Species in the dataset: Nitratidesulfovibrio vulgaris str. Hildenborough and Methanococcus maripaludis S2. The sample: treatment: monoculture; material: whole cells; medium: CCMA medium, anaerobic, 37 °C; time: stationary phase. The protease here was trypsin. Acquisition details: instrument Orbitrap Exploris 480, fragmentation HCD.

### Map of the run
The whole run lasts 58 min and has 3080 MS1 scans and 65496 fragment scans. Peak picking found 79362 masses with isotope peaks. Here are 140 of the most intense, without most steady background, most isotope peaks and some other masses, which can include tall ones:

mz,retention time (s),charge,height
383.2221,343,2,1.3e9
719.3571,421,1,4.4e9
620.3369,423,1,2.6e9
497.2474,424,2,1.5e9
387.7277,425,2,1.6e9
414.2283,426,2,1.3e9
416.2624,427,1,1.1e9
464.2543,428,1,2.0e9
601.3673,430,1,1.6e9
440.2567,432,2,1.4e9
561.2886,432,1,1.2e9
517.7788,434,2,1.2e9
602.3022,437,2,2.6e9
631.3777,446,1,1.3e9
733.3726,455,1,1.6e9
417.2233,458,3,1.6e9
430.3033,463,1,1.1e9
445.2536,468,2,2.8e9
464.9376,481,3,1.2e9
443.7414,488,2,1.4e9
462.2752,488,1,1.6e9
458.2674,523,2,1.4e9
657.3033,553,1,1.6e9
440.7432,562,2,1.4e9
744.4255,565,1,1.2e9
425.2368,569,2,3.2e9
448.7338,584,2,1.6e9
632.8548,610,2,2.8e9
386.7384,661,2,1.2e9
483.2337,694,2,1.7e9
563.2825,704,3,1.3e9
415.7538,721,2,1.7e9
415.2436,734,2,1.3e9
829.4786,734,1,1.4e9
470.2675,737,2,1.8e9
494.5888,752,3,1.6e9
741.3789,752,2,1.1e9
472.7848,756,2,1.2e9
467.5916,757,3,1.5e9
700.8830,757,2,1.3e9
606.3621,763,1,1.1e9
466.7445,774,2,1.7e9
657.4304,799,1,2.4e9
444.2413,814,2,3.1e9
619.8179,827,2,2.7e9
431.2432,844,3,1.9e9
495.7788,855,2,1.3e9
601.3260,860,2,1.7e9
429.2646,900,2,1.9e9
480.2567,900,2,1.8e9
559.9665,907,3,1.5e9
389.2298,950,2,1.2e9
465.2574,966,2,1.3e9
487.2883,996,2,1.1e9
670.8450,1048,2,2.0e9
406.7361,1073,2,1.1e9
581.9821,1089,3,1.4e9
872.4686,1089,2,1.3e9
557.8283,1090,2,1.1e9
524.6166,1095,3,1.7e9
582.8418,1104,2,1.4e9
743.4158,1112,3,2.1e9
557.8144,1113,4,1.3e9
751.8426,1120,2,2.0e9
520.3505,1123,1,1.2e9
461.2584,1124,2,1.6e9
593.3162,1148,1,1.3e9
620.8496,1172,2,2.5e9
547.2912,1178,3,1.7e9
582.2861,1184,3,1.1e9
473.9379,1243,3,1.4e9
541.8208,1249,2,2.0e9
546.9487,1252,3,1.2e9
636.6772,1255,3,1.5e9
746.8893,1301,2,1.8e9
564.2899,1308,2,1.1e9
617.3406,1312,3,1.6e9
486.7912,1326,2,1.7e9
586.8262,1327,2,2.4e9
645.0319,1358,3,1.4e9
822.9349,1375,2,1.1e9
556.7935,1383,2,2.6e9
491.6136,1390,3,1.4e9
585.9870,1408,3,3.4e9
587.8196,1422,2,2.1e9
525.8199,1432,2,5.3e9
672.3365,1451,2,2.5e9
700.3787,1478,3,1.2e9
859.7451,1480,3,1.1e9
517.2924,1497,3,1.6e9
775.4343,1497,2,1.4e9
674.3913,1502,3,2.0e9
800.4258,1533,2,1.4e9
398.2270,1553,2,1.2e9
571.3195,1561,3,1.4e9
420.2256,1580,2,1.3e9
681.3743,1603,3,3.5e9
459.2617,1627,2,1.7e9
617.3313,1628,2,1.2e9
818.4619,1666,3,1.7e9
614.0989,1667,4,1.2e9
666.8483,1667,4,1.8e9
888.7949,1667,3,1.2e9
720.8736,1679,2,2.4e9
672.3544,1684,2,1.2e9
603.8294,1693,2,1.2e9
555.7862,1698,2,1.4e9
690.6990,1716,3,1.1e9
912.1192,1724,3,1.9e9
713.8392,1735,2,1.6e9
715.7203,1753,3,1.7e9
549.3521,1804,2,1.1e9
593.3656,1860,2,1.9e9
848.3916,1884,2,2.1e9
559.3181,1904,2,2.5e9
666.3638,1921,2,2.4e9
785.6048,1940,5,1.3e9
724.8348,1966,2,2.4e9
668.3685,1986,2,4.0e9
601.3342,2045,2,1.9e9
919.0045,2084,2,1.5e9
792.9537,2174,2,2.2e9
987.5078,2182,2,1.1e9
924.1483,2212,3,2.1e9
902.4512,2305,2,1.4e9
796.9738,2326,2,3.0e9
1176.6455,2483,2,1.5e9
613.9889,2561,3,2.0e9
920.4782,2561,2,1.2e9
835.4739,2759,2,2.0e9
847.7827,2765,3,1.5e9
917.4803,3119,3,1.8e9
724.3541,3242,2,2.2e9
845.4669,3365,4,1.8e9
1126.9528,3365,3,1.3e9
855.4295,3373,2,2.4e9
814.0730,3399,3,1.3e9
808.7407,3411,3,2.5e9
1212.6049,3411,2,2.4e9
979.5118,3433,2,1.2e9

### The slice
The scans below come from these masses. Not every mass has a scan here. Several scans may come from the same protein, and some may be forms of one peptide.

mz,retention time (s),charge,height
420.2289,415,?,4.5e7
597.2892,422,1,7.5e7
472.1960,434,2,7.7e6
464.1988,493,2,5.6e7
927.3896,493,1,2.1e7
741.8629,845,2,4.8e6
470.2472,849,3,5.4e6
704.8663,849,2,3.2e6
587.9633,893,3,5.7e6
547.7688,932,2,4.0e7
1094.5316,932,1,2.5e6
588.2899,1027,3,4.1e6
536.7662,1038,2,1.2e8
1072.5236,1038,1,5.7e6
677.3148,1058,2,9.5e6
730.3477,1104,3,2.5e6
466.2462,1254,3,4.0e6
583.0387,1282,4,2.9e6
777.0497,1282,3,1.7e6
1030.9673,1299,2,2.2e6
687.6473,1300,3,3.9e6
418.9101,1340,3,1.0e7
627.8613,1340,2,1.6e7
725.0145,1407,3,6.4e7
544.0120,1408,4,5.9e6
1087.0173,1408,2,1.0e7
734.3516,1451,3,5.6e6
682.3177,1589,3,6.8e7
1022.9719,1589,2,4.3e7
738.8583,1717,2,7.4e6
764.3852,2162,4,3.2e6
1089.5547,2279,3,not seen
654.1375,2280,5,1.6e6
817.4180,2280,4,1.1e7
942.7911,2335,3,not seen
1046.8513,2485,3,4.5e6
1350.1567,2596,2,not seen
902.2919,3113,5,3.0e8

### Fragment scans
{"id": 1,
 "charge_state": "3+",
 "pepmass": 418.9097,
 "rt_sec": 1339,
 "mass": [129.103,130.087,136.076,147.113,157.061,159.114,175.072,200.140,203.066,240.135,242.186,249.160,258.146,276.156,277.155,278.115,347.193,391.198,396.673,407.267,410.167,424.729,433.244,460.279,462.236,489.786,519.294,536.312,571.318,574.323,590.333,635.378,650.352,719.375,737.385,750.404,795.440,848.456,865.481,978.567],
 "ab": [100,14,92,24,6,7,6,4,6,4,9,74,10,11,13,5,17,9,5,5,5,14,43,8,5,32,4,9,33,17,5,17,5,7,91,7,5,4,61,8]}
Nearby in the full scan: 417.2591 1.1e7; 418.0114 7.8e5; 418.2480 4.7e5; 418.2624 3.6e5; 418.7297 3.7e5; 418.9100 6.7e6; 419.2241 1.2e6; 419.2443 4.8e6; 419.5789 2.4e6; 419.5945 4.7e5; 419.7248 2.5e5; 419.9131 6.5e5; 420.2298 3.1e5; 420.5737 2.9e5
Peaks accounted for:
129.103 → y1-H2O
136.076 → immonium Y
737.385 → y6
249.160 → a2
865.481 → y7
433.244 → y7(2+)
571.318 → y9(2+)
489.786 → y8(2+)
147.113 → y1
347.193 → y3
574.323 → y5
424.729 → y7-NH3(2+)
130.087 → y1-NH3
277.155 → b2
276.156 → y2
258.146 → y2-H2O
242.186 → internal LK
391.198 → internal YNL
978.567 → y8
460.279 → y4
719.375 → y6-H2O
278.115 → internal YN
795.440 → b6
462.236 → internal YNLA
848.456 → y7-NH3
519.294 → internal LKYN
Peptide: IYLKYNLAEK (prob. 0.99)

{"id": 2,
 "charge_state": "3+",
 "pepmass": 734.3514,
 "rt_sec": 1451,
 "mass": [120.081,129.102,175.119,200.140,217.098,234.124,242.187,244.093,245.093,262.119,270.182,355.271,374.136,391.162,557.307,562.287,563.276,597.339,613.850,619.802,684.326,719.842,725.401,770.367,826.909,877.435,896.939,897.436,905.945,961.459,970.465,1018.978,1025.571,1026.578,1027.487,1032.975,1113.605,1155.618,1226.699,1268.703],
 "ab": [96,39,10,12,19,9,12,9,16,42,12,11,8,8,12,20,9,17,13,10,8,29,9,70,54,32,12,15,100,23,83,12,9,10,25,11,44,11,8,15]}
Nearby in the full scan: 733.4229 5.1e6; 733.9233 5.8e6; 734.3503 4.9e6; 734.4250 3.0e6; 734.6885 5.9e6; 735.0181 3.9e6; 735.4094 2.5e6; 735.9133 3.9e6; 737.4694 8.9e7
Peaks accounted for:
905.945 → y15(2+)
120.081 → immonium F
970.465 → y16(2+)
770.367 → y12(2+)
826.909 → y13(2+)
262.119 → b2
877.435 → y14(2+)
719.842 → y11(2+)
1027.487 → y17(2+)
961.459 → y16-H2O(2+)
562.287 → y8(2+)
245.093 → b2-NH3
897.436 → y15-NH3(2+)
1018.978 → y17-NH3(2+)
896.939 → y15-H2O(2+)
619.802 → y9(2+)
175.119 → y1
234.124 → a2
244.093 → internal NE
391.162 → b3
684.326 → y10(2+)
374.136 → b3-NH3
Peptide: FNEGTLTAEDEKQMFERR (prob. 0.99)

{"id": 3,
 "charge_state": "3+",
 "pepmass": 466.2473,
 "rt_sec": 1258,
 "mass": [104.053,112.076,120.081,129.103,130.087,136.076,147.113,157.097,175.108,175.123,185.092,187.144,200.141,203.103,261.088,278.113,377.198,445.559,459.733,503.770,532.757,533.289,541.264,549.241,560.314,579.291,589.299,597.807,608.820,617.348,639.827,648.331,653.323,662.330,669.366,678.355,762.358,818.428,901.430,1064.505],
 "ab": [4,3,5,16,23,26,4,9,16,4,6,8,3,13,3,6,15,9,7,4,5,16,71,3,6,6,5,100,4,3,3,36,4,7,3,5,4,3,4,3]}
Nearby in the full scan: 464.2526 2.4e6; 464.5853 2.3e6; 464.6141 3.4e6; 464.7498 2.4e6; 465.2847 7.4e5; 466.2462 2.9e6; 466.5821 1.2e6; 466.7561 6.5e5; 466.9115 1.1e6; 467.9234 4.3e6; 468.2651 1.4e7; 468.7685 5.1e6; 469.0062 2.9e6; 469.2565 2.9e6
Peaks accounted for:
136.076 → immonium Y
130.087 → y1-NH3
129.103 → y1-H2O
459.733 → y8-NH3(2+)
560.314 → y10(2+)
579.291 → y5
278.113 → b2
678.355 → y6
120.081 → immonium F
147.113 → y1
503.770 → y9(2+)
608.820 → y11-NH3(2+)
261.088 → b2-NH3
818.428 → b7
Peptide: YNLAEKVGNFNK (prob. 0.90)

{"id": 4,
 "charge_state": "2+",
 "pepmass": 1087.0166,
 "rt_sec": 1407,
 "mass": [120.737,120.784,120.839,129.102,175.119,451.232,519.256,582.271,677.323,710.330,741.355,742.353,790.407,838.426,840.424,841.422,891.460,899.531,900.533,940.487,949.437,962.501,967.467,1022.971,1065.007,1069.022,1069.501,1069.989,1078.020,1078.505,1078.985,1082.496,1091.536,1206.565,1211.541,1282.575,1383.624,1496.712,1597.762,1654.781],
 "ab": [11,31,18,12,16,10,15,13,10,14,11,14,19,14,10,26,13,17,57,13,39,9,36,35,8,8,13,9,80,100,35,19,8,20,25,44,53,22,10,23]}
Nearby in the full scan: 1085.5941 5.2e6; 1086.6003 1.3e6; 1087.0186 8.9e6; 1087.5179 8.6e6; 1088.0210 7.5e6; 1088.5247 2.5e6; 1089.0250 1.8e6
Peaks accounted for:
1078.505 → prec-NH3(2+)
1078.020 → prec-H2O(2+)
1383.624 → y11
1282.575 → y10
949.437 → y16(2+)
967.467 → y7
1022.971 → y17(2+)
1211.541 → y9
1654.781 → y14
1496.712 → y12
1206.565 → b11
1082.496 → y8
790.407 → b7
175.119 → y1
519.256 → b4
838.426 → y6
710.330 → y5
891.460 → b8
582.271 → y4
677.323 → b6
451.232 → y3
1597.762 → y13
962.501 → b9
1091.536 → b10
Peptide: KFNEGTLTAEDEKQMFER (prob. 0.99)

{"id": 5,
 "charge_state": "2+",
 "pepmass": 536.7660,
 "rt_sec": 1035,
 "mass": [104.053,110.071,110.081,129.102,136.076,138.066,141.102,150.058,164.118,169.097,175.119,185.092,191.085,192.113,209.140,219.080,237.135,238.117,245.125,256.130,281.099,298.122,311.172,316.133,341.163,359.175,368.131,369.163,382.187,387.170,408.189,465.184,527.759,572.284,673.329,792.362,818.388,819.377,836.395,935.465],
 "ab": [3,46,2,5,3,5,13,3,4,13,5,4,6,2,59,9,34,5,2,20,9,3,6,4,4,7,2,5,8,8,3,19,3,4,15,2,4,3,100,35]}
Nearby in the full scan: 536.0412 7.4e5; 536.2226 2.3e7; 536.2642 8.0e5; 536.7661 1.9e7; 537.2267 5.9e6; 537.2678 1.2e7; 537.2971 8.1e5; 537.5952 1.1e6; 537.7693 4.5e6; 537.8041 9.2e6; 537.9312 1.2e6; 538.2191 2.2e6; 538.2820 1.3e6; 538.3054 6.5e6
Peaks accounted for:
836.395 → y6
209.140 → a2
110.071 → immonium H
935.465 → y7
237.135 → b2
673.329 → y5
382.187 → b3-H2O
175.119 → y1
818.388 → y6-H2O
572.284 → y4
408.189 → y3-NH3
136.076 → immonium Y
527.759 → prec-H2O(2+)
819.377 → y6-NH3
245.125 → y2-NH3
Peptide: HVYTFYSR (prob. 0.99)

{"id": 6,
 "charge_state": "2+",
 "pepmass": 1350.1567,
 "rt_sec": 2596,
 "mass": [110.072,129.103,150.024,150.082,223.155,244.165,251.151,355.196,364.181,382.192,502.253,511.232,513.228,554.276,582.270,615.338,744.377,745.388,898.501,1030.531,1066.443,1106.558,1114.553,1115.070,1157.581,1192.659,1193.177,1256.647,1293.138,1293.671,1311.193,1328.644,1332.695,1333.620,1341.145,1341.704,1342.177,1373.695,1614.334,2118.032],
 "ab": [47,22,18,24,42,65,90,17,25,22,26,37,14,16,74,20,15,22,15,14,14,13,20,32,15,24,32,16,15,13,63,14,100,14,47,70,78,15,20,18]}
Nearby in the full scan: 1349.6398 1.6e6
Peaks accounted for:
251.151 → b2
582.270 → b5
244.165 → y2
110.072 → immonium H
223.155 → a2
511.232 → b4
502.253 → y4
364.181 → b3-H2O
382.192 → b3
129.103 → y1-H2O
615.338 → y5
355.196 → y3-H2O
1256.647 → y10
554.276 → a5
744.377 → y6
1157.581 → y9
1066.443 → b9
Peptide: HLMEAPEEELFDVQWVEIEEPK as its M+2 isotope (prob. 0.99)

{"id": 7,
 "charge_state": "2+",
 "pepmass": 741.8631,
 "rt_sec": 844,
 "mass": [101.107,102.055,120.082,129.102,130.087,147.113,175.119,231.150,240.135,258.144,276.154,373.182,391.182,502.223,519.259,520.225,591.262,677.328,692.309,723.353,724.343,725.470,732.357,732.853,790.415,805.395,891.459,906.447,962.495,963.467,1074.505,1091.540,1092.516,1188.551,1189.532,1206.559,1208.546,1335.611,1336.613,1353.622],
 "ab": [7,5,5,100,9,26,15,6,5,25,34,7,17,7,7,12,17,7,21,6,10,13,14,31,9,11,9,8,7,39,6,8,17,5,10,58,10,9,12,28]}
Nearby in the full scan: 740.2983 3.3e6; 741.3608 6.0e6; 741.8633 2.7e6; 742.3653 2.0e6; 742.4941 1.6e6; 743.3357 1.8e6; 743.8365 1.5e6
Peaks accounted for:
129.102 → y1-H2O
1206.559 → b11
963.467 → y9
276.154 → y2
732.853 → prec-NH3(2+)
1353.622 → y12
147.113 → y1
258.144 → y2-H2O
692.309 → y6
1092.516 → y10
591.262 → y5
391.182 → y3
732.357 → prec-H2O(2+)
520.225 → y4
1336.613 → b12+i
805.395 → y7
1189.532 → b11-NH3
1335.611 → b12
130.087 → y1-NH3
790.415 → b7
891.459 → b8
906.447 → y8
1091.540 → b10
519.259 → b4
101.107 → a1
373.182 → b3-NH3
962.495 → b9
677.328 → b6
1074.505 → b10-NH3
1188.551 → b11-H2O
102.055 → immonium E
120.082 → immonium F
Peptide: KFNEGTLTAEDEK as its M+1 isotope (prob. 0.99)

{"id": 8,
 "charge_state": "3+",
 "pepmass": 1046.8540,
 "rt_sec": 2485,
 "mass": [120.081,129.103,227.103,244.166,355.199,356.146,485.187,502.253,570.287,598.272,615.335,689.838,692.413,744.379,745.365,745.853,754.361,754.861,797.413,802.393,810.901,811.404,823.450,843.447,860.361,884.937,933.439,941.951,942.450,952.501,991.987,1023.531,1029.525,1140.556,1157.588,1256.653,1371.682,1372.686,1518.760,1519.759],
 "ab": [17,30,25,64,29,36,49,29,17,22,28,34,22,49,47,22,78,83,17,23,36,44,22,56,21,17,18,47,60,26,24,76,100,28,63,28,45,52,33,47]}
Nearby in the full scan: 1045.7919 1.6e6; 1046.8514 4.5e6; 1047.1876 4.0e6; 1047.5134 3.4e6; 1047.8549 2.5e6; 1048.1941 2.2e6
Peaks accounted for:
1029.525 → y8
754.861 → b13(2+)+i
754.361 → b13(2+)
1023.531 → b9
244.166 → y2
1157.588 → y9
942.450 → b16(2+)+i
843.447 → y7
1372.686 → y11+i
485.187 → internal PEEE
744.379 → y6
941.951 → b16(2+)
1519.759 → y12+i
1371.682 → y11
811.404 → b14(2+)+i
810.901 → b14(2+)
356.146 → internal PEE
689.838 → b12(2+)
1518.760 → y12
129.103 → y1-H2O
502.253 → y4
355.199 → y3-H2O
1140.556 → y9-NH3
615.335 → y5
1256.653 → y10
952.501 → b8
227.103 → internal PE
802.393 → b14-NH3(2+)
745.853 → b13-NH3(2+)
692.413 → b6
598.272 → internal PEEEL
823.450 → b7
933.439 → b16-NH3(2+)
570.287 → y9-H2O(2+)
120.081 → immonium F
Peptide: EAIKHLMEAPEEELFDVQWVEIEEPK (prob. 0.99)

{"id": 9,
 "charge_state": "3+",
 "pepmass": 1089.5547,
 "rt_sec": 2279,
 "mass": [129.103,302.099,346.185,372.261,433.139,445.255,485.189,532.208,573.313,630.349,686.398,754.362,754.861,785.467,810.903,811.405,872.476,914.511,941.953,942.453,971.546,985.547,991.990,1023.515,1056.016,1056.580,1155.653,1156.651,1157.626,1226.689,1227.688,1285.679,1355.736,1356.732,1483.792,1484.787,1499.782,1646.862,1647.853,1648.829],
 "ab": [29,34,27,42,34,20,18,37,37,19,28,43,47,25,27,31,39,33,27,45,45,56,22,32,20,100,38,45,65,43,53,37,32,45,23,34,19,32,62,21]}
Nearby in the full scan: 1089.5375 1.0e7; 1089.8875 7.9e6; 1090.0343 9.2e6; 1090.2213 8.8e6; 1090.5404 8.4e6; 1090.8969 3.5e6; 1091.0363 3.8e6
Against scan 8, this peptide measures about 128.10 Da heavier. Shared peaks include scan 8's b13(2+), b14(2+) and b16(2+). Shifted by that mass: that scan's y2 to 372.261 (y3 here), y4 to 630.349 (y5 here), y6 to 872.476 (y7 here), y7 to 971.546 (y8 here), y8 to 1157.626 (y9 here).
Peaks accounted for:
1157.626 → y9
1647.853 → y13+i
754.861 → b13(2+)+i
942.453 → b16(2+)+i
971.546 → y8
754.362 → b13(2+)
372.261 → y3
872.476 → y7
1285.679 → y10
1646.862 → y13
811.405 → b14(2+)+i
129.103 → y1-H2O
810.903 → b14(2+)
941.953 → b16(2+)
1499.782 → y12
630.349 → y5
485.189 → internal PEEE
Peptide: EAIKHLMEAPEEELFDVQWVEIEEPKK (prob. 0.90)
Another precursor seems to contribute: ADDMVYQEAVAAEVIQVNGR (2+), giving b3 302.099, y3 346.185, b4 433.139, y4 445.255, b5 532.208, y5 573.313, y6 686.398, y7 785.467, y8 914.511, y9 985.547, y10 1056.580, y11 1155.653, y12 1226.689, y13 1355.736, y14 1483.792

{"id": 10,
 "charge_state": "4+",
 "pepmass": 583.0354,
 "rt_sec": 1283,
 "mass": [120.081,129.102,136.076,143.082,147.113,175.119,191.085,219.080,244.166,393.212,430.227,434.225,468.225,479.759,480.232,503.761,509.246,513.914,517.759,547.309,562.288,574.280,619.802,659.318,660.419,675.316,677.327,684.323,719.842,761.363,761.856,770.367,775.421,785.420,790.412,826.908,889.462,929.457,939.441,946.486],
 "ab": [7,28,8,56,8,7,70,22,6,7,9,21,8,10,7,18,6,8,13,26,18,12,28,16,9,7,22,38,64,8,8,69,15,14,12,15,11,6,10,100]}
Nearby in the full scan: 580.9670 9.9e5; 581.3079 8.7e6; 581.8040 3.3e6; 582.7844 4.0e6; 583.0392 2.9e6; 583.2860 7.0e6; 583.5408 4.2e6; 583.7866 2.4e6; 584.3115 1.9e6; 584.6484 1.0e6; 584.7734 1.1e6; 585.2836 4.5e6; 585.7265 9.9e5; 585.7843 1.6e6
Compared with scan 2, this peptide measures about 128.08 Da heavier. Shared peaks include that scan's y1, y8(2+), y9(2+), y10(2+), y11(2+), y12(2+) and y13(2+).
Peaks accounted for:
770.367 → y12(2+)
719.842 → y11(2+)
684.323 → y10(2+)
619.802 → y9(2+)
677.327 → b6
562.288 → y8(2+)
659.318 → b6-H2O
826.908 → y13(2+)
790.412 → b7
761.856 → y12-NH3(2+)
513.914 → y12(3+)
761.363 → y12-H2O(2+)
480.232 → y11(3+)
120.081 → immonium F
675.316 → y10-H2O(2+)
175.119 → y1
Peptide: KFNEGTLTAEDEKQMFERR (prob. 0.90)

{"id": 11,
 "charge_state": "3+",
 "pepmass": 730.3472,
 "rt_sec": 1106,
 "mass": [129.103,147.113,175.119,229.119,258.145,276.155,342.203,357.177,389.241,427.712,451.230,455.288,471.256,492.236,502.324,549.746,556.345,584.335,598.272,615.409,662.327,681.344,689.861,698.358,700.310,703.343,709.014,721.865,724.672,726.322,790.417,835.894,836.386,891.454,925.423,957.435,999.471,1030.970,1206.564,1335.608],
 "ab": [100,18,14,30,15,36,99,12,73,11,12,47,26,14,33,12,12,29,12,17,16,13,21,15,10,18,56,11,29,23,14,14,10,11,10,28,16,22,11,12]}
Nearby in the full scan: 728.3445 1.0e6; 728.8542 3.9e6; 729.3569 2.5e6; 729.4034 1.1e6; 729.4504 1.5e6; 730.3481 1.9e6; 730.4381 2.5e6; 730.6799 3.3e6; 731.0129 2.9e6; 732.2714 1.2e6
Against scan 4, the neutral mass is about 16.00 Da heavier. Recurring here: scan 4's b7, b8, b11, y1 and y3. Moved by the same mass, divided by the ion's charge: that scan's y4 to 598.272, y5 to 726.322, y16(2+) to 957.435, y17(2+) to 1030.970.
Peaks accounted for:
709.014 → prec-CH4SO(3+)
724.672 → prec-NH3(3+)
957.435 → y16(2+)
726.322 → y5
1030.970 → y17(2+)
662.327 → y5-CH4SO
835.894 → y14(2+)
492.236 → y7(2+)
175.119 → y1
790.417 → b7
451.230 → y3
598.272 → y4
1335.608 → b12
549.746 → y8(2+)
427.712 → y6(2+)
1206.564 → b11
891.454 → b8
700.310 → y11(2+)
Peptide: KFNEGTLTAEDEKQM(ox)FER (prob. 0.99)

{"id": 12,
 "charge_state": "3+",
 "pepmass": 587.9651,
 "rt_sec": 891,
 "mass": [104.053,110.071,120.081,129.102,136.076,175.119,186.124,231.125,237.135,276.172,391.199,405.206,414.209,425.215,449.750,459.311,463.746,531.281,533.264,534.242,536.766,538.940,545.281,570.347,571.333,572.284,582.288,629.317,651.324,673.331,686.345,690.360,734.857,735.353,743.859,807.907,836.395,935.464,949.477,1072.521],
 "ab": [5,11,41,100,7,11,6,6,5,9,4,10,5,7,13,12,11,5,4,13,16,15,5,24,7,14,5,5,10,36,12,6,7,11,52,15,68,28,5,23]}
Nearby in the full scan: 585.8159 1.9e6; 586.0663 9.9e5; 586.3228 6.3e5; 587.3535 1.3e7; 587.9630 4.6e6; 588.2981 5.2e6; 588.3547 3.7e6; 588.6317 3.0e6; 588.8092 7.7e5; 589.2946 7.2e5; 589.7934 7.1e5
Relative to scan 5, this peptide measures about 689.36 Da heavier. The peaks in common include scan 5's y1, y4, y5, y6 and y7.
Peaks accounted for:
836.395 → y6
743.859 → y12(2+)
120.081 → immonium F
673.331 → y5
935.464 → y7
1072.521 → y8
536.766 → y8(2+)
538.940 → y13(3+)
807.907 → y13(2+)
572.284 → y4
686.345 → y11(2+)
463.746 → b8(2+)
175.119 → y1
735.353 → y12-NH3(2+)
110.071 → immonium H
405.206 → b7-H2O(2+)
276.172 → b2
136.076 → immonium Y
425.215 → y3
734.857 → y12-H2O(2+)
186.124 → internal GK
690.360 → b6
545.281 → b9(2+)
414.209 → b7(2+)
237.135 → internal HV
582.288 → prec-NH3(3+)
391.199 → b3
Peptide: FKDNGKHVYTFYSR (prob. 0.99)

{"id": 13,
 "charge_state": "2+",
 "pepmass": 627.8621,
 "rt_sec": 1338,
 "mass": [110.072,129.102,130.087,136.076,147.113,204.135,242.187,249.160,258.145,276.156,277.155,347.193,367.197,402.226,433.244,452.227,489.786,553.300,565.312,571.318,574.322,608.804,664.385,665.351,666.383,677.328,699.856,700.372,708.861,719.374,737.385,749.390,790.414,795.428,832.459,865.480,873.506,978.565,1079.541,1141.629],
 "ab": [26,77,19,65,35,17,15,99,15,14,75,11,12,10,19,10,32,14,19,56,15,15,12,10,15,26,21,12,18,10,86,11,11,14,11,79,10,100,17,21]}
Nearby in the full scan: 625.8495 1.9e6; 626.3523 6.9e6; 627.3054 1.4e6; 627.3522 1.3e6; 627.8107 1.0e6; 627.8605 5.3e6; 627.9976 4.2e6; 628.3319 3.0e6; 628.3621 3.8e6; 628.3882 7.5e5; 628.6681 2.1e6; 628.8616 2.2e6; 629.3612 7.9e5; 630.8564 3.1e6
The same neutral mass as scan 1, in a different charge state and at about the same time. Recurring here: scan 1's y3, y5, y6, y7, y7(2+), y8, y8(2+) and y9(2+).
Peaks accounted for:
978.565 → y8
249.160 → a2
737.385 → y6
865.480 → y7
129.102 → y1-H2O
277.155 → b2
136.076 → immonium Y
571.318 → y9(2+)
147.113 → y1
489.786 → y8(2+)
1141.629 → y9
130.087 → y1-NH3
433.244 → y7(2+)
242.187 → internal LK
258.145 → y2-H2O
574.322 → y5
276.156 → y2
347.193 → y3
719.374 → y6-H2O
Peptide: IYLKYNLAEK (prob. 0.99)
Another precursor seems to contribute: RYVEELTSTHISVYGK (3+), giving y2 204.135, y3 367.197, y5 553.300, y6 666.383, b5 677.328, b6 790.414, b9 1079.541

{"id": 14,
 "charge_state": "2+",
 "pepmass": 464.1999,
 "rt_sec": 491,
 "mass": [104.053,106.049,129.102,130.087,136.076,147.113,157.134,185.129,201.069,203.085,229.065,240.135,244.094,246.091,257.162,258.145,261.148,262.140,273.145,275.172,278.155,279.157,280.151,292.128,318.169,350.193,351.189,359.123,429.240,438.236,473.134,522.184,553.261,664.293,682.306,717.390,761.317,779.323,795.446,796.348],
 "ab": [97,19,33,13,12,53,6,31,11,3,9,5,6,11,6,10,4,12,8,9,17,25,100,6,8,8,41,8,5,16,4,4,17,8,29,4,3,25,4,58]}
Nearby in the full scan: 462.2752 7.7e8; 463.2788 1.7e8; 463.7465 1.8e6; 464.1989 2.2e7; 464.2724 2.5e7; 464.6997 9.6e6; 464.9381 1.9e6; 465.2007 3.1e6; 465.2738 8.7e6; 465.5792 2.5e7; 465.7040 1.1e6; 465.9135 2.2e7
Peaks accounted for:
104.053 → immonium M
796.348 → y6
147.113 → y1
129.102 → y1-H2O
682.306 → y5
779.323 → y6-NH3
553.261 → y4
438.236 → y3
130.087 → y1-NH3
136.076 → immonium Y
246.091 → b2
258.145 → y2-NH3
275.172 → y2
229.065 → b2-NH3
664.293 → y5-H2O
359.123 → internal NED
244.094 → internal NE
257.162 → y2-H2O
292.128 → internal YQ
473.134 → b4-NH3
522.184 → internal NEDY
Peptide: MNEDYQK (prob. 0.99)

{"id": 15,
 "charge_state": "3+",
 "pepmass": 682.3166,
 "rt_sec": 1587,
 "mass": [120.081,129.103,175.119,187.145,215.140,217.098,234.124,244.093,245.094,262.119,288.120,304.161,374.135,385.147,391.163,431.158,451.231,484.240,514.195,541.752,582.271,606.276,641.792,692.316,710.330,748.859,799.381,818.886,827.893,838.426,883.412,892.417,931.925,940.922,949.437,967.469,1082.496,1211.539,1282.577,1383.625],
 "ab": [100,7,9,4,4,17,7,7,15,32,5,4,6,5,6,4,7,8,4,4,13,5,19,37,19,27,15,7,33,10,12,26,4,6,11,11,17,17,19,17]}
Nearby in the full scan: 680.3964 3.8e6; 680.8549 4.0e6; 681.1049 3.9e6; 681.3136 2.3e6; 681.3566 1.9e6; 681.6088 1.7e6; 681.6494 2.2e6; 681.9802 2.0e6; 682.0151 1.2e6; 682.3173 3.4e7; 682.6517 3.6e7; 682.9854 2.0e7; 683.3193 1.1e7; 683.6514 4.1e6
Relative to scan 4, the neutral mass is about 128.09 Da lighter. The peaks in common include that scan's y5, y6, y7, y8, y9, y10, y11 and y16(2+). Moved by the same mass: scan 4's b4 to 391.163 (b3 here).
Peaks accounted for:
120.081 → immonium F
692.316 → y11(2+)
827.893 → y14(2+)
262.119 → b2
748.859 → y12(2+)
892.417 → y15(2+)
641.792 → y10(2+)
1282.577 → y10
710.330 → y5
1211.539 → y9
1082.496 → y8
1383.625 → y11
799.381 → y13(2+)
245.094 → b2-NH3
582.271 → y4
883.412 → y15-H2O(2+)
967.469 → y7
949.437 → y16(2+)
838.426 → y6
175.119 → y1
484.240 → y7(2+)
818.886 → y14-H2O(2+)
451.231 → y3
234.124 → a2
244.093 → internal NE
374.135 → b3-NH3
391.163 → b3
940.922 → y16-NH3(2+)
288.120 → internal EGT
606.276 → y9(2+)
541.752 → y8(2+)
431.158 → b4-NH3
304.161 → y2
187.145 → internal TL-CO
215.140 → internal TL
Peptide: FNEGTLTAEDEKQMFER (prob. 0.99)

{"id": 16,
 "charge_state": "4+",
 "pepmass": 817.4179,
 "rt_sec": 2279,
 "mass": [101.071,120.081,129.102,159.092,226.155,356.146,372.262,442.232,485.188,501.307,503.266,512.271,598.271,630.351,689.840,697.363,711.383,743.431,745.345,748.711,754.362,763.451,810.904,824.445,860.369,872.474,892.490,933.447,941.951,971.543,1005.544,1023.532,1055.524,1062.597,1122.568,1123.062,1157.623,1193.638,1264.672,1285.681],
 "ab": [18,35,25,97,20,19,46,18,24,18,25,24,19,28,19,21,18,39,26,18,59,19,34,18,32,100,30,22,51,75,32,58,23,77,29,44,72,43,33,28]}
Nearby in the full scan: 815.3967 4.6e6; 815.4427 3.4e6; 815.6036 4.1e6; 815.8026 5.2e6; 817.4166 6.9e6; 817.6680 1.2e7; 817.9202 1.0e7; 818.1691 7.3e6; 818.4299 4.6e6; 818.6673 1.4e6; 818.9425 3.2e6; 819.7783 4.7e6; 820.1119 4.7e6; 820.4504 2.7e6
Same neutral mass as scan 9, at another charge and at about the same time. The peaks in common include scan 9's b14(2+), b16(2+), y3, y5, y7, y8, y9 and y10.
Peaks accounted for:
872.474 → y7
159.092 → immonium W
971.543 → y8
1157.623 → y9
754.362 → b13(2+)
1023.532 → b9
941.951 → b16(2+)
372.262 → y3
1123.062 → y18(2+)+i
743.431 → y6
120.081 → immonium F
810.904 → b14(2+)
1122.568 → y18(2+)
1285.681 → y10
630.351 → y5
745.345 → internal PEEELF
129.102 → y1-H2O
503.266 → b9-H2O(2+)
512.271 → b9(2+)
485.188 → internal PEEE
1055.524 → b18(2+)
933.447 → b16-NH3(2+)
226.155 → internal PK
598.271 → internal PEEEL
689.840 → b12(2+)
356.146 → internal PEE
101.071 → immonium Q
748.711 → y18(3+)
501.307 → y4
Peptide: EAIKHLMEAPEEELFDVQWVEIEEPKK (prob. 0.99)
Another precursor seems to contribute: AGLEAMGLELFAKER (2+), giving b5 442.232, y6 763.451, y7 892.490, y9 1062.597, y10 1193.638, y11 1264.672

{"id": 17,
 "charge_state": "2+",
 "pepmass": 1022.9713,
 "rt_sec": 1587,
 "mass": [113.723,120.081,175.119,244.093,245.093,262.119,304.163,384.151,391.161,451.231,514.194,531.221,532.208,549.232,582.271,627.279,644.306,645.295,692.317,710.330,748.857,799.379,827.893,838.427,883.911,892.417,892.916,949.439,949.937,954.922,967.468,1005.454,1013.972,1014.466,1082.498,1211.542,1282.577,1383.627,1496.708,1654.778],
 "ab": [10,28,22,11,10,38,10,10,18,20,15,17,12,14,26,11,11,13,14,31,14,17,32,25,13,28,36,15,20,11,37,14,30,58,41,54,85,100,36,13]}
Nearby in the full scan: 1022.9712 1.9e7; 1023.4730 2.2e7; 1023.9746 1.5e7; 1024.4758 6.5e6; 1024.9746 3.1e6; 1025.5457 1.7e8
The same neutral mass as scan 15, at another charge and at about the same time. The peaks in common include that scan's y10, y11, y11(2+), y12(2+), y13(2+), y14(2+), y15(2+) and y16(2+).
Peaks accounted for:
1383.627 → y11
1282.577 → y10
1014.466 → prec-NH3(2+)
1211.542 → y9
1082.498 → y8
262.119 → b2
967.468 → y7
1496.708 → y12
892.916 → y15(2+)+i
827.893 → y14(2+)
710.330 → y5
1013.972 → prec-H2O(2+)
892.417 → y15(2+)
120.081 → immonium F
582.271 → y4
838.427 → y6
175.119 → y1
949.937 → y16(2+)+i
451.231 → y3
391.161 → b3
799.379 → y13(2+)
531.221 → b5-H2O
949.439 → y16(2+)
748.857 → y12(2+)
692.317 → y11(2+)
549.232 → b5
1654.778 → y14
645.295 → b6-NH3
532.208 → b5-NH3
644.306 → b6-H2O
244.093 → internal NE
304.163 → y2
245.093 → b2-NH3
Peptide: FNEGTLTAEDEKQMFER (prob. 0.99)

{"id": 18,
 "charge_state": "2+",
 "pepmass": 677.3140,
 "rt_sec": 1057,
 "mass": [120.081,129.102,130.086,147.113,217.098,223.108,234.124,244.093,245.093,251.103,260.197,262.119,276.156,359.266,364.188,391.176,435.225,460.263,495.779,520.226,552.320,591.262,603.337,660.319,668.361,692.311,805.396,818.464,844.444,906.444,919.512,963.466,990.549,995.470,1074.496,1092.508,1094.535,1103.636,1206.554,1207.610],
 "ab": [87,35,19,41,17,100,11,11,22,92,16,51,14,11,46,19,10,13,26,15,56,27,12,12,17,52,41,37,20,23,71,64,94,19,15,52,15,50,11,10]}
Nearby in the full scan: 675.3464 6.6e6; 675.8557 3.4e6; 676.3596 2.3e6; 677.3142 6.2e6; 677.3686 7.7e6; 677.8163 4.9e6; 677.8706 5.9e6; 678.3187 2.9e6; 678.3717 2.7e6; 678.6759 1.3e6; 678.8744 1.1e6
Against scan 15, this peptide measures about 691.31 Da lighter. Shared peaks include scan 15's b2. Moved by the same mass: scan 15's y6 to 147.113 (y1 here), y7 to 276.156 (y2 here), y9 to 520.226 (y4 here), y10 to 591.262 (y5 here), y11 to 692.311 (y6 here).
Peaks accounted for:
120.081 → immonium F
963.466 → y9
1092.508 → y10
692.311 → y6
262.119 → b2
147.113 → y1
805.396 → y7
129.102 → y1-H2O
591.262 → y5
906.444 → y8
245.093 → b2-NH3
130.086 → y1-NH3
1074.496 → y10-H2O
520.226 → y4
276.156 → y2
1206.554 → y11
234.124 → a2
244.093 → internal NE
Peptide: FNEGTLTAEDEK (prob. 0.99)
Another precursor seems to contribute: SYLATSKEDVLK (2+), giving b2 251.103, y2 260.197, y3 359.266, b3 364.188, b4 435.225, y5 603.337, y7 818.464, y8 919.512, y9 990.549, b9 995.470, b10 1094.535, y10 1103.636

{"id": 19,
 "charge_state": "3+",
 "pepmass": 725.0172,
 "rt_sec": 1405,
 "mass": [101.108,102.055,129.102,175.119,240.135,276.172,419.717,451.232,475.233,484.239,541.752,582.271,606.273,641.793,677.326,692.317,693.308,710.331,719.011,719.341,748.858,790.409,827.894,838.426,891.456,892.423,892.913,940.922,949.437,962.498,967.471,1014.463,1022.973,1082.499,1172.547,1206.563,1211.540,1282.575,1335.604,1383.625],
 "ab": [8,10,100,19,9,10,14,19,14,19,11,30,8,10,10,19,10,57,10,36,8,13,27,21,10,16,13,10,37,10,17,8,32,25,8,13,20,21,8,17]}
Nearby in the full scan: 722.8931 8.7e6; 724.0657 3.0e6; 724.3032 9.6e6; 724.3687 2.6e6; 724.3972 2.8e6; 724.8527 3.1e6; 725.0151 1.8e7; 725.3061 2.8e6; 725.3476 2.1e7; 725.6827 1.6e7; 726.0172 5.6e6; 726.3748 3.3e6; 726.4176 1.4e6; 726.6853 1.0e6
Same neutral mass as scan 4, in a different charge state and at about the same time. The peaks in common include scan 4's y6, y7, y8, y9, y10, y11, y16(2+) and y17(2+).
Peaks accounted for:
710.331 → y5
949.437 → y16(2+)
719.341 → prec-NH3(3+)
1022.973 → y17(2+)
582.271 → y4
827.894 → y14(2+)
1082.499 → y8
1282.575 → y10
838.426 → y6
1211.540 → y9
692.317 → y11(2+)
484.239 → y7(2+)
451.232 → y3
175.119 → y1
1383.625 → y11
967.471 → y7
475.233 → y7-H2O(2+)
419.717 → y6(2+)
1206.563 → b11
790.409 → b7
541.752 → y8(2+)
940.922 → y16-NH3(2+)
719.011 → prec-H2O(3+)
641.793 → y10(2+)
962.498 → b9
677.326 → b6
102.055 → immonium E
693.308 → y5-NH3
276.172 → b2
891.456 → b8
748.858 → y12(2+)
1335.604 → b12
1014.463 → y17-NH3(2+)
101.108 → a1
606.273 → y9(2+)
Peptide: KFNEGTLTAEDEKQMFER (prob. 0.99)

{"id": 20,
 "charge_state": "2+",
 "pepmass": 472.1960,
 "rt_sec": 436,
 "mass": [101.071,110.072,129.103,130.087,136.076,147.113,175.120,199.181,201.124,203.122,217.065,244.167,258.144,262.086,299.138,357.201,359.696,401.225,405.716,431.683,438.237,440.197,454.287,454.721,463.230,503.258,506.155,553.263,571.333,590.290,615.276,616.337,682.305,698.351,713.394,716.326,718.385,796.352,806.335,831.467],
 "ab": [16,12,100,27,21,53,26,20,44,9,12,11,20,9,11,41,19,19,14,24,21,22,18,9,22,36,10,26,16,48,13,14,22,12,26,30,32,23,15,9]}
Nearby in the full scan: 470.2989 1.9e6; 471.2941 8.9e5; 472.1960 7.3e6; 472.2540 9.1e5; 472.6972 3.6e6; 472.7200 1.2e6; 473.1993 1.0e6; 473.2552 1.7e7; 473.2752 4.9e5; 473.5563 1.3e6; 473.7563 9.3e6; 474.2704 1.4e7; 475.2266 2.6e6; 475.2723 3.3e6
Against scan 14, the neutral mass is about 15.99 Da heavier. The peaks in common include scan 14's y1, y3, y4, y5 and y6. Shifted by that mass: that scan's b2 to 262.086.
Peaks accounted for:
129.103 → y1-H2O
147.113 → y1
130.087 → y1-NH3
553.263 → y4
796.352 → y6
682.305 → y5
440.197 → prec-CH4SO(2+)
136.076 → immonium Y
438.237 → y3
258.144 → y2-NH3
101.071 → immonium Q
506.155 → b4
262.086 → b2
Peptide: M(ox)NEDYQK (prob. 0.99)

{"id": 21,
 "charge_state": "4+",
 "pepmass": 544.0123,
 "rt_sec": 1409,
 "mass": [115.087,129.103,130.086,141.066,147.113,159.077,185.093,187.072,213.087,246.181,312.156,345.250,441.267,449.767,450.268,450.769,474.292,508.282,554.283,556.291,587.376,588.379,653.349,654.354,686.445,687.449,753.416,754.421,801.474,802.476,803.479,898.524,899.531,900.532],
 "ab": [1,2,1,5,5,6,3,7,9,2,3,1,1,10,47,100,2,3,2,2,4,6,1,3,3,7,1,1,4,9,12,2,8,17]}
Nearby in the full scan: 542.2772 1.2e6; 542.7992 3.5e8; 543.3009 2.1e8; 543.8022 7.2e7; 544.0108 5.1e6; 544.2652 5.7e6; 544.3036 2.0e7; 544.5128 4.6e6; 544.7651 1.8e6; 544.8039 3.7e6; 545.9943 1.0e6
Peaks accounted for: none made
Peptide: not identified
Seems to contain ions of: ADPDVIEVVK (2+), giving y1 147.113, b2 187.072, y2 246.181, y3 345.250, y4 474.292, y5 587.376, y6 686.445, y7 801.474, y8 898.524

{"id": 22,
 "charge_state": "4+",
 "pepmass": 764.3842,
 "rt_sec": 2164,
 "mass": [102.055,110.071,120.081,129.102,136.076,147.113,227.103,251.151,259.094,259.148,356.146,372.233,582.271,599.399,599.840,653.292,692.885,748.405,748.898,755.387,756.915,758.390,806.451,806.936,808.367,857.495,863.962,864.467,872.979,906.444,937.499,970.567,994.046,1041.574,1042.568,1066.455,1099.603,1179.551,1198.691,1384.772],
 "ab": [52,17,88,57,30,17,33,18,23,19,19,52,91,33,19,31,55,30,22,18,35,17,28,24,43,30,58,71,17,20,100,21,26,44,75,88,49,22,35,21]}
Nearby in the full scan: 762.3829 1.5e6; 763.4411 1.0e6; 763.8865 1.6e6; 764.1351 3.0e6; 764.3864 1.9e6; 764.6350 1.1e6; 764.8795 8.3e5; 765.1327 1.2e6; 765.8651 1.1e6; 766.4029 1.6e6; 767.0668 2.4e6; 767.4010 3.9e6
Peaks accounted for:
937.499 → y15(2+)
582.271 → b5
1066.455 → b9
120.081 → immonium F
864.467 → y14(2+)+i
863.962 → y14(2+)
692.885 → y11(2+)
102.055 → immonium E
1099.603 → y9
808.367 → b7
756.915 → y12(2+)
1198.691 → y10
227.103 → internal PE
599.399 → y5
748.405 → y12-NH3(2+)
857.495 → y7
806.451 → y13(2+)
994.046 → y16(2+)
259.094 → internal EE
1179.551 → b10
1384.772 → y11
970.567 → y8
356.146 → internal PEE
599.840 → y10(2+)
251.151 → b2
110.071 → immonium H
Peptide: HLMEAPEEELFDVQWVEIEEPKKAR as its M+2 isotope (prob. 0.99)

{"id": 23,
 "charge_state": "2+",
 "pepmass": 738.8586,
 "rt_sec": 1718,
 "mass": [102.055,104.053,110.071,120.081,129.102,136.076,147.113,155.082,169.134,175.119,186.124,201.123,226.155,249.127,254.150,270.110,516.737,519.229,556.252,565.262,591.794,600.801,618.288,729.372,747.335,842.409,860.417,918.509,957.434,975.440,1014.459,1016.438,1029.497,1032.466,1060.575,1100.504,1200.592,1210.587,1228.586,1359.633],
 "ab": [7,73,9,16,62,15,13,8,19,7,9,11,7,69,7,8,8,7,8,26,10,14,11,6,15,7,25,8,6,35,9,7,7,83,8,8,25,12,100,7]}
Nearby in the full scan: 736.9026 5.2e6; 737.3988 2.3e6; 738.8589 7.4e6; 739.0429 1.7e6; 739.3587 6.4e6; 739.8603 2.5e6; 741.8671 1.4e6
Peaks accounted for: none made
Peptide: no peptide assigned

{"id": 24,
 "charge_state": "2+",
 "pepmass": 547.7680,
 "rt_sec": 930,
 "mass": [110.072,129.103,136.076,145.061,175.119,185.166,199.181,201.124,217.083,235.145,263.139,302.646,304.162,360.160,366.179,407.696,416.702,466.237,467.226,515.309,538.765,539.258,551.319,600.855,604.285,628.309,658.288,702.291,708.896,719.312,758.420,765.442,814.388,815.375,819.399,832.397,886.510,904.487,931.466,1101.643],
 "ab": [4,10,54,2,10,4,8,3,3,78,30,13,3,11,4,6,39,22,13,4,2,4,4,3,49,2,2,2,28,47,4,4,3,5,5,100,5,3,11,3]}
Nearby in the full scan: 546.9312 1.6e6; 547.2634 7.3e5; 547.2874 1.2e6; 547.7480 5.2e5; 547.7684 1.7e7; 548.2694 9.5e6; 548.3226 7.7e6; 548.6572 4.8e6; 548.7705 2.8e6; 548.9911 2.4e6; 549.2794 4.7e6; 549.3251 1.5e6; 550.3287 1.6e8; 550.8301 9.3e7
Peaks accounted for:
832.397 → y6
235.145 → a2
136.076 → immonium Y
604.285 → y4
719.312 → y5
416.702 → y6(2+)
263.139 → b2
466.237 → y7(2+)
467.226 → y3
302.646 → y4(2+)
931.466 → y7
360.160 → y5(2+)
175.119 → y1
407.696 → y6-H2O(2+)
815.375 → y6-NH3
110.072 → immonium H
366.179 → internal LDH
539.258 → prec-NH3(2+)
814.388 → y6-H2O
304.162 → y2
702.291 → y5-NH3
538.765 → prec-H2O(2+)
628.309 → b5
Peptide: YVLDHYER (prob. 0.99)

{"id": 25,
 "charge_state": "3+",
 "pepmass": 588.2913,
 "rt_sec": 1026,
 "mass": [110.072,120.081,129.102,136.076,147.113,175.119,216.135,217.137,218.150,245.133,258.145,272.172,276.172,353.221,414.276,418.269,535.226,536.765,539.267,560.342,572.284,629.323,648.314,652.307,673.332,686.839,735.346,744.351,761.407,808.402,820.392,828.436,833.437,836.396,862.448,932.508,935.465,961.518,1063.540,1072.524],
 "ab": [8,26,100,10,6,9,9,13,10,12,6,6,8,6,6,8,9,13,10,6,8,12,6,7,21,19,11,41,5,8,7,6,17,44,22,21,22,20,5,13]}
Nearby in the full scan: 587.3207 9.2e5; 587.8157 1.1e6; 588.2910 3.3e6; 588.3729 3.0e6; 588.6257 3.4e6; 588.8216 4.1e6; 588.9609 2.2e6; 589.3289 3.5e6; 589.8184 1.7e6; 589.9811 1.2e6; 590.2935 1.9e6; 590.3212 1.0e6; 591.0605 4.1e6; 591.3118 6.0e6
Compared with scan 12, this peptide measures about 0.98 Da heavier. The peaks in common include scan 12's b2, y1, y4, y5, y6, y7, y8 and y8(2+). Moved by the same mass, divided by the ion's charge: scan 12's y11(2+) to 686.839, y12(2+) to 744.351, y13(2+) to 808.402, y13(3+) to 539.267.
Peaks accounted for:
836.396 → y6
744.351 → y12(2+)
120.081 → immonium F
935.465 → y7
673.332 → y5
686.839 → y11(2+)
536.765 → y8(2+)
1072.524 → y8
629.323 → y10(2+)
735.346 → y12-H2O(2+)
136.076 → immonium Y
539.267 → y13(3+)
175.119 → y1
572.284 → y4
276.172 → b2
808.402 → y13(2+)
110.072 → immonium H
Peptide: FKDN(deam)GKHVYTFYSR (prob. 0.99)

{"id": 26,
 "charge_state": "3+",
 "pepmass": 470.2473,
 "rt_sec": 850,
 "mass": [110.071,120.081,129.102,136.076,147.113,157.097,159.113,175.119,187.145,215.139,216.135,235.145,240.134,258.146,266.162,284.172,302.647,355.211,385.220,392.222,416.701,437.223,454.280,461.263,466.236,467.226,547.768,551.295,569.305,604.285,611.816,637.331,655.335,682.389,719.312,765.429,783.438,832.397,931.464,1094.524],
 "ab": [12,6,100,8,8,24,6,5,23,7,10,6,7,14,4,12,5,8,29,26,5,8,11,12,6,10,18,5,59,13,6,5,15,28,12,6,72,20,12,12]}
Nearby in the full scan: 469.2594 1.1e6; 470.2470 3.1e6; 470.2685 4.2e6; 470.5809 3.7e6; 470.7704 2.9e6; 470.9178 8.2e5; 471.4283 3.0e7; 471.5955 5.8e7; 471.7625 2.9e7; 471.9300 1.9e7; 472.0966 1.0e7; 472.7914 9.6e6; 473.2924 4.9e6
Compared with scan 24, this peptide measures about 314.20 Da heavier. The peaks in common include that scan's y3, y4, y4(2+), y5, y6, y6(2+), y7 and y7(2+).
Peaks accounted for:
832.397 → y6
547.768 → y8(2+)
655.335 → y10(2+)
604.285 → y4
1094.524 → y8
931.464 → y7
110.071 → immonium H
719.312 → y5
467.226 → y3
437.223 → y10(3+)
136.076 → immonium Y
611.816 → y9(2+)
159.113 → a2
466.236 → y7(2+)
175.119 → y1
416.701 → y6(2+)
302.647 → y4(2+)
Peptide: VSKYVLDHYER (prob. 0.99)
Another precursor seems to contribute: GVTIDVAHK (2+), giving y1 147.113, b2 157.097, b3 258.146, y2 284.172, y3 355.211, y4 454.280, y5 569.305, y6 682.389, y7 783.438

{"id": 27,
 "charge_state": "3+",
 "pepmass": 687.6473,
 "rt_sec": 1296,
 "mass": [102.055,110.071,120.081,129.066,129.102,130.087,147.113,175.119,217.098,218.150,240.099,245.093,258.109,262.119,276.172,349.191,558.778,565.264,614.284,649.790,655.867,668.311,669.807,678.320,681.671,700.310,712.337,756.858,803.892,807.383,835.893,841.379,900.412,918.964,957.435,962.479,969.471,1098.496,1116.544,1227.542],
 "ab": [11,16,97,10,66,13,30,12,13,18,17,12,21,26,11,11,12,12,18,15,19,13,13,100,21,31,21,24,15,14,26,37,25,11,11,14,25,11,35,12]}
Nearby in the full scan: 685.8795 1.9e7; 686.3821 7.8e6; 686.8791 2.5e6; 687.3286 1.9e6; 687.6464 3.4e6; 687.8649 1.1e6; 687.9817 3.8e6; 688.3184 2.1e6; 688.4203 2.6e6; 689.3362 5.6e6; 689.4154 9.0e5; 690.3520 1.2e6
Relative to scan 17, the neutral mass is about 15.99 Da heavier. Shared peaks include scan 17's b2 and y1. Shifted by that mass, divided by the ion's charge: that scan's y8 to 1098.496, y9 to 1227.542, y11(2+) to 700.310, y12(2+) to 756.858, y13(2+) to 807.383.
Peaks accounted for:
120.081 → immonium F
700.310 → y11(2+)
262.119 → b2
835.893 → y14(2+)
900.412 → y15(2+)
756.858 → y12(2+)
649.790 → y10(2+)
803.892 → y14-CH4SO(2+)
807.383 → y13(2+)
668.311 → b12(2+)
245.093 → b2-NH3
1227.542 → y9
175.119 → y1
102.055 → immonium E
1098.496 → y8
957.435 → y16(2+)
Peptide: FNEGTLTAEDEKQM(ox)FER (prob. 0.99)
Another precursor seems to contribute: EQFKEFSEMAK (2+), giving y1 147.113, y2 218.150, b2 258.109, y3 349.191, y5 565.264, y6 712.337, y7 841.379, y8 969.471, y9 1116.544

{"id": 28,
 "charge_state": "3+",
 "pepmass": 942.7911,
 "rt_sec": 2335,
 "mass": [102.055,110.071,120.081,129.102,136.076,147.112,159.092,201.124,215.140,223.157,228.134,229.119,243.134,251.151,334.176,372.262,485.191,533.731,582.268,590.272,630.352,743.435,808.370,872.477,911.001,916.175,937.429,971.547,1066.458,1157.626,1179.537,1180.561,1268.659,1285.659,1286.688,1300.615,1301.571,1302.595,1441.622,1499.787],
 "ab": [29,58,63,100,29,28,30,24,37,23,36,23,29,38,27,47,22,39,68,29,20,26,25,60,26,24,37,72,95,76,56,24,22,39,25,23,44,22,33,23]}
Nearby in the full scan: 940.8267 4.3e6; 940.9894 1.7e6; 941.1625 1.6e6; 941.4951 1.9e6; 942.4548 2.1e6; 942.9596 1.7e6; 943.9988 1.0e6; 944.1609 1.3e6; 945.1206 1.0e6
Peaks accounted for:
129.102 → y1-H2O
1066.458 → b9
1157.626 → y9
971.547 → y8
582.268 → b5
120.081 → immonium F
872.477 → y7
110.071 → immonium H
1179.537 → b10
372.262 → y3
533.731 → b9(2+)
251.151 → b2
215.140 → internal EL-CO
228.134 → internal VQ
1441.622 → b12
159.092 → immonium W
102.055 → immonium E
590.272 → b10(2+)
243.134 → internal EL
147.112 → y1
743.435 → y6
808.370 → b7
201.124 → internal VE-CO
1499.787 → y12
223.157 → a2
229.119 → internal VE
485.191 → internal PEEE
1268.659 → y10-NH3
630.352 → y5
Peptide: HLMEAPEEELFDVQWVEIEEPKK as its M+1 isotope (prob. 0.60) or HLMEAPEEELFDVQ(deam)WVEIEEPKK (prob. 0.30)

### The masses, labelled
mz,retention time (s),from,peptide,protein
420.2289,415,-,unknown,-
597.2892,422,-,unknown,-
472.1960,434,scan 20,M(ox)NEDYQK,Formylmethanofuran dehydrogenase subunit E related protein (Q6LYM5)
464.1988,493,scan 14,MNEDYQK,Formylmethanofuran dehydrogenase subunit E related protein (Q6LYM5)
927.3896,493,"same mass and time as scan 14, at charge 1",MNEDYQK,Formylmethanofuran dehydrogenase subunit E related protein (Q6LYM5)
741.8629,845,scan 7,KFNEGTLTAEDEK as its M+1 isotope,Formylmethanofuran dehydrogenase subunit E related protein (Q6LYM5)
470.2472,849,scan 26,VSKYVLDHYER,Formylmethanofuran dehydrogenase subunit E related protein (Q6LYM5)
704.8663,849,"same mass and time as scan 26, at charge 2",VSKYVLDHYER,Formylmethanofuran dehydrogenase subunit E related protein (Q6LYM5)
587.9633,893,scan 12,FKDNGKHVYTFYSR,Formylmethanofuran dehydrogenase subunit E related protein (Q6LYM5)
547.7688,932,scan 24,YVLDHYER,Formylmethanofuran dehydrogenase subunit E related protein (Q6LYM5)
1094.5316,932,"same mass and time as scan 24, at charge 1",YVLDHYER,Formylmethanofuran dehydrogenase subunit E related protein (Q6LYM5)
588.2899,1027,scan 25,FKDN(deam)GKHVYTFYSR,Formylmethanofuran dehydrogenase subunit E related protein (Q6LYM5)
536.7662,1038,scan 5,HVYTFYSR,Formylmethanofuran dehydrogenase subunit E related protein (Q6LYM5)
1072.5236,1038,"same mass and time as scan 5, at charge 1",HVYTFYSR,Formylmethanofuran dehydrogenase subunit E related protein (Q6LYM5)
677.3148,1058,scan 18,FNEGTLTAEDEK,Formylmethanofuran dehydrogenase subunit E related protein (Q6LYM5)
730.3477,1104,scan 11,KFNEGTLTAEDEKQM(ox)FER,Formylmethanofuran dehydrogenase subunit E related protein (Q6LYM5)
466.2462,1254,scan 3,YNLAEKVGNFNK,Formylmethanofuran dehydrogenase subunit E related protein (Q6LYM5)
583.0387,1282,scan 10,KFNEGTLTAEDEKQMFERR,Formylmethanofuran dehydrogenase subunit E related protein (Q6LYM5)
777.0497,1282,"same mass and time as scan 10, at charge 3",KFNEGTLTAEDEKQMFERR,Formylmethanofuran dehydrogenase subunit E related protein (Q6LYM5)
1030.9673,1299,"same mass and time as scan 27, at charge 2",FNEGTLTAEDEKQM(ox)FER,Formylmethanofuran dehydrogenase subunit E related protein (Q6LYM5)
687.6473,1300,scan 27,FNEGTLTAEDEKQM(ox)FER,Formylmethanofuran dehydrogenase subunit E related protein (Q6LYM5)
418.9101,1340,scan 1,IYLKYNLAEK,Formylmethanofuran dehydrogenase subunit E related protein (Q6LYM5)
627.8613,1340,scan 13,IYLKYNLAEK,Formylmethanofuran dehydrogenase subunit E related protein (Q6LYM5)
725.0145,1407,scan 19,KFNEGTLTAEDEKQMFER,Formylmethanofuran dehydrogenase subunit E related protein (Q6LYM5)
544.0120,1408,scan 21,unknown,-
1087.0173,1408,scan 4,KFNEGTLTAEDEKQMFER,Formylmethanofuran dehydrogenase subunit E related protein (Q6LYM5)
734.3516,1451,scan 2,FNEGTLTAEDEKQMFERR,Formylmethanofuran dehydrogenase subunit E related protein (Q6LYM5)
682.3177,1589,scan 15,FNEGTLTAEDEKQMFER,Formylmethanofuran dehydrogenase subunit E related protein (Q6LYM5)
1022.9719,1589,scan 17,FNEGTLTAEDEKQMFER,Formylmethanofuran dehydrogenase subunit E related protein (Q6LYM5)
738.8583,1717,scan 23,unknown,-
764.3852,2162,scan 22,HLMEAPEEELFDVQWVEIEEPKKAR as its M+2 isotope,Formylmethanofuran dehydrogenase subunit E related protein (Q6LYM5)
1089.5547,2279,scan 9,EAIKHLMEAPEEELFDVQWVEIEEPKK,Formylmethanofuran dehydrogenase subunit E related protein (Q6LYM5)
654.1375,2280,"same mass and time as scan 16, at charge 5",EAIKHLMEAPEEELFDVQWVEIEEPKK,Formylmethanofuran dehydrogenase subunit E related protein (Q6LYM5)
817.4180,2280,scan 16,EAIKHLMEAPEEELFDVQWVEIEEPKK,Formylmethanofuran dehydrogenase subunit E related protein (Q6LYM5)
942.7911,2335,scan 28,HLMEAPEEELFDVQWVEIEEPKK as its M+1 isotope (uncertain),Formylmethanofuran dehydrogenase subunit E related protein (Q6LYM5)
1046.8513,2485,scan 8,EAIKHLMEAPEEELFDVQWVEIEEPK,Formylmethanofuran dehydrogenase subunit E related protein (Q6LYM5)
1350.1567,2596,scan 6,HLMEAPEEELFDVQWVEIEEPK as its M+2 isotope,Formylmethanofuran dehydrogenase subunit E related protein (Q6LYM5)
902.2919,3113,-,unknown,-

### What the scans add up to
- Scans 1, 2, 3, 4, 5, 6, 7, 8, 9, 10, 11, 12, 13, 14, 15, 16, 17, 18, 19, 20, 22, 24, 25, 26, 27 and 28: 18 peptides of Formylmethanofuran dehydrogenase subunit E related protein (MMP0965, Q6LYM5). These scans cover residues 1-7, 25-35, 70-83, 91-125 and 127-155 of its 192 residues.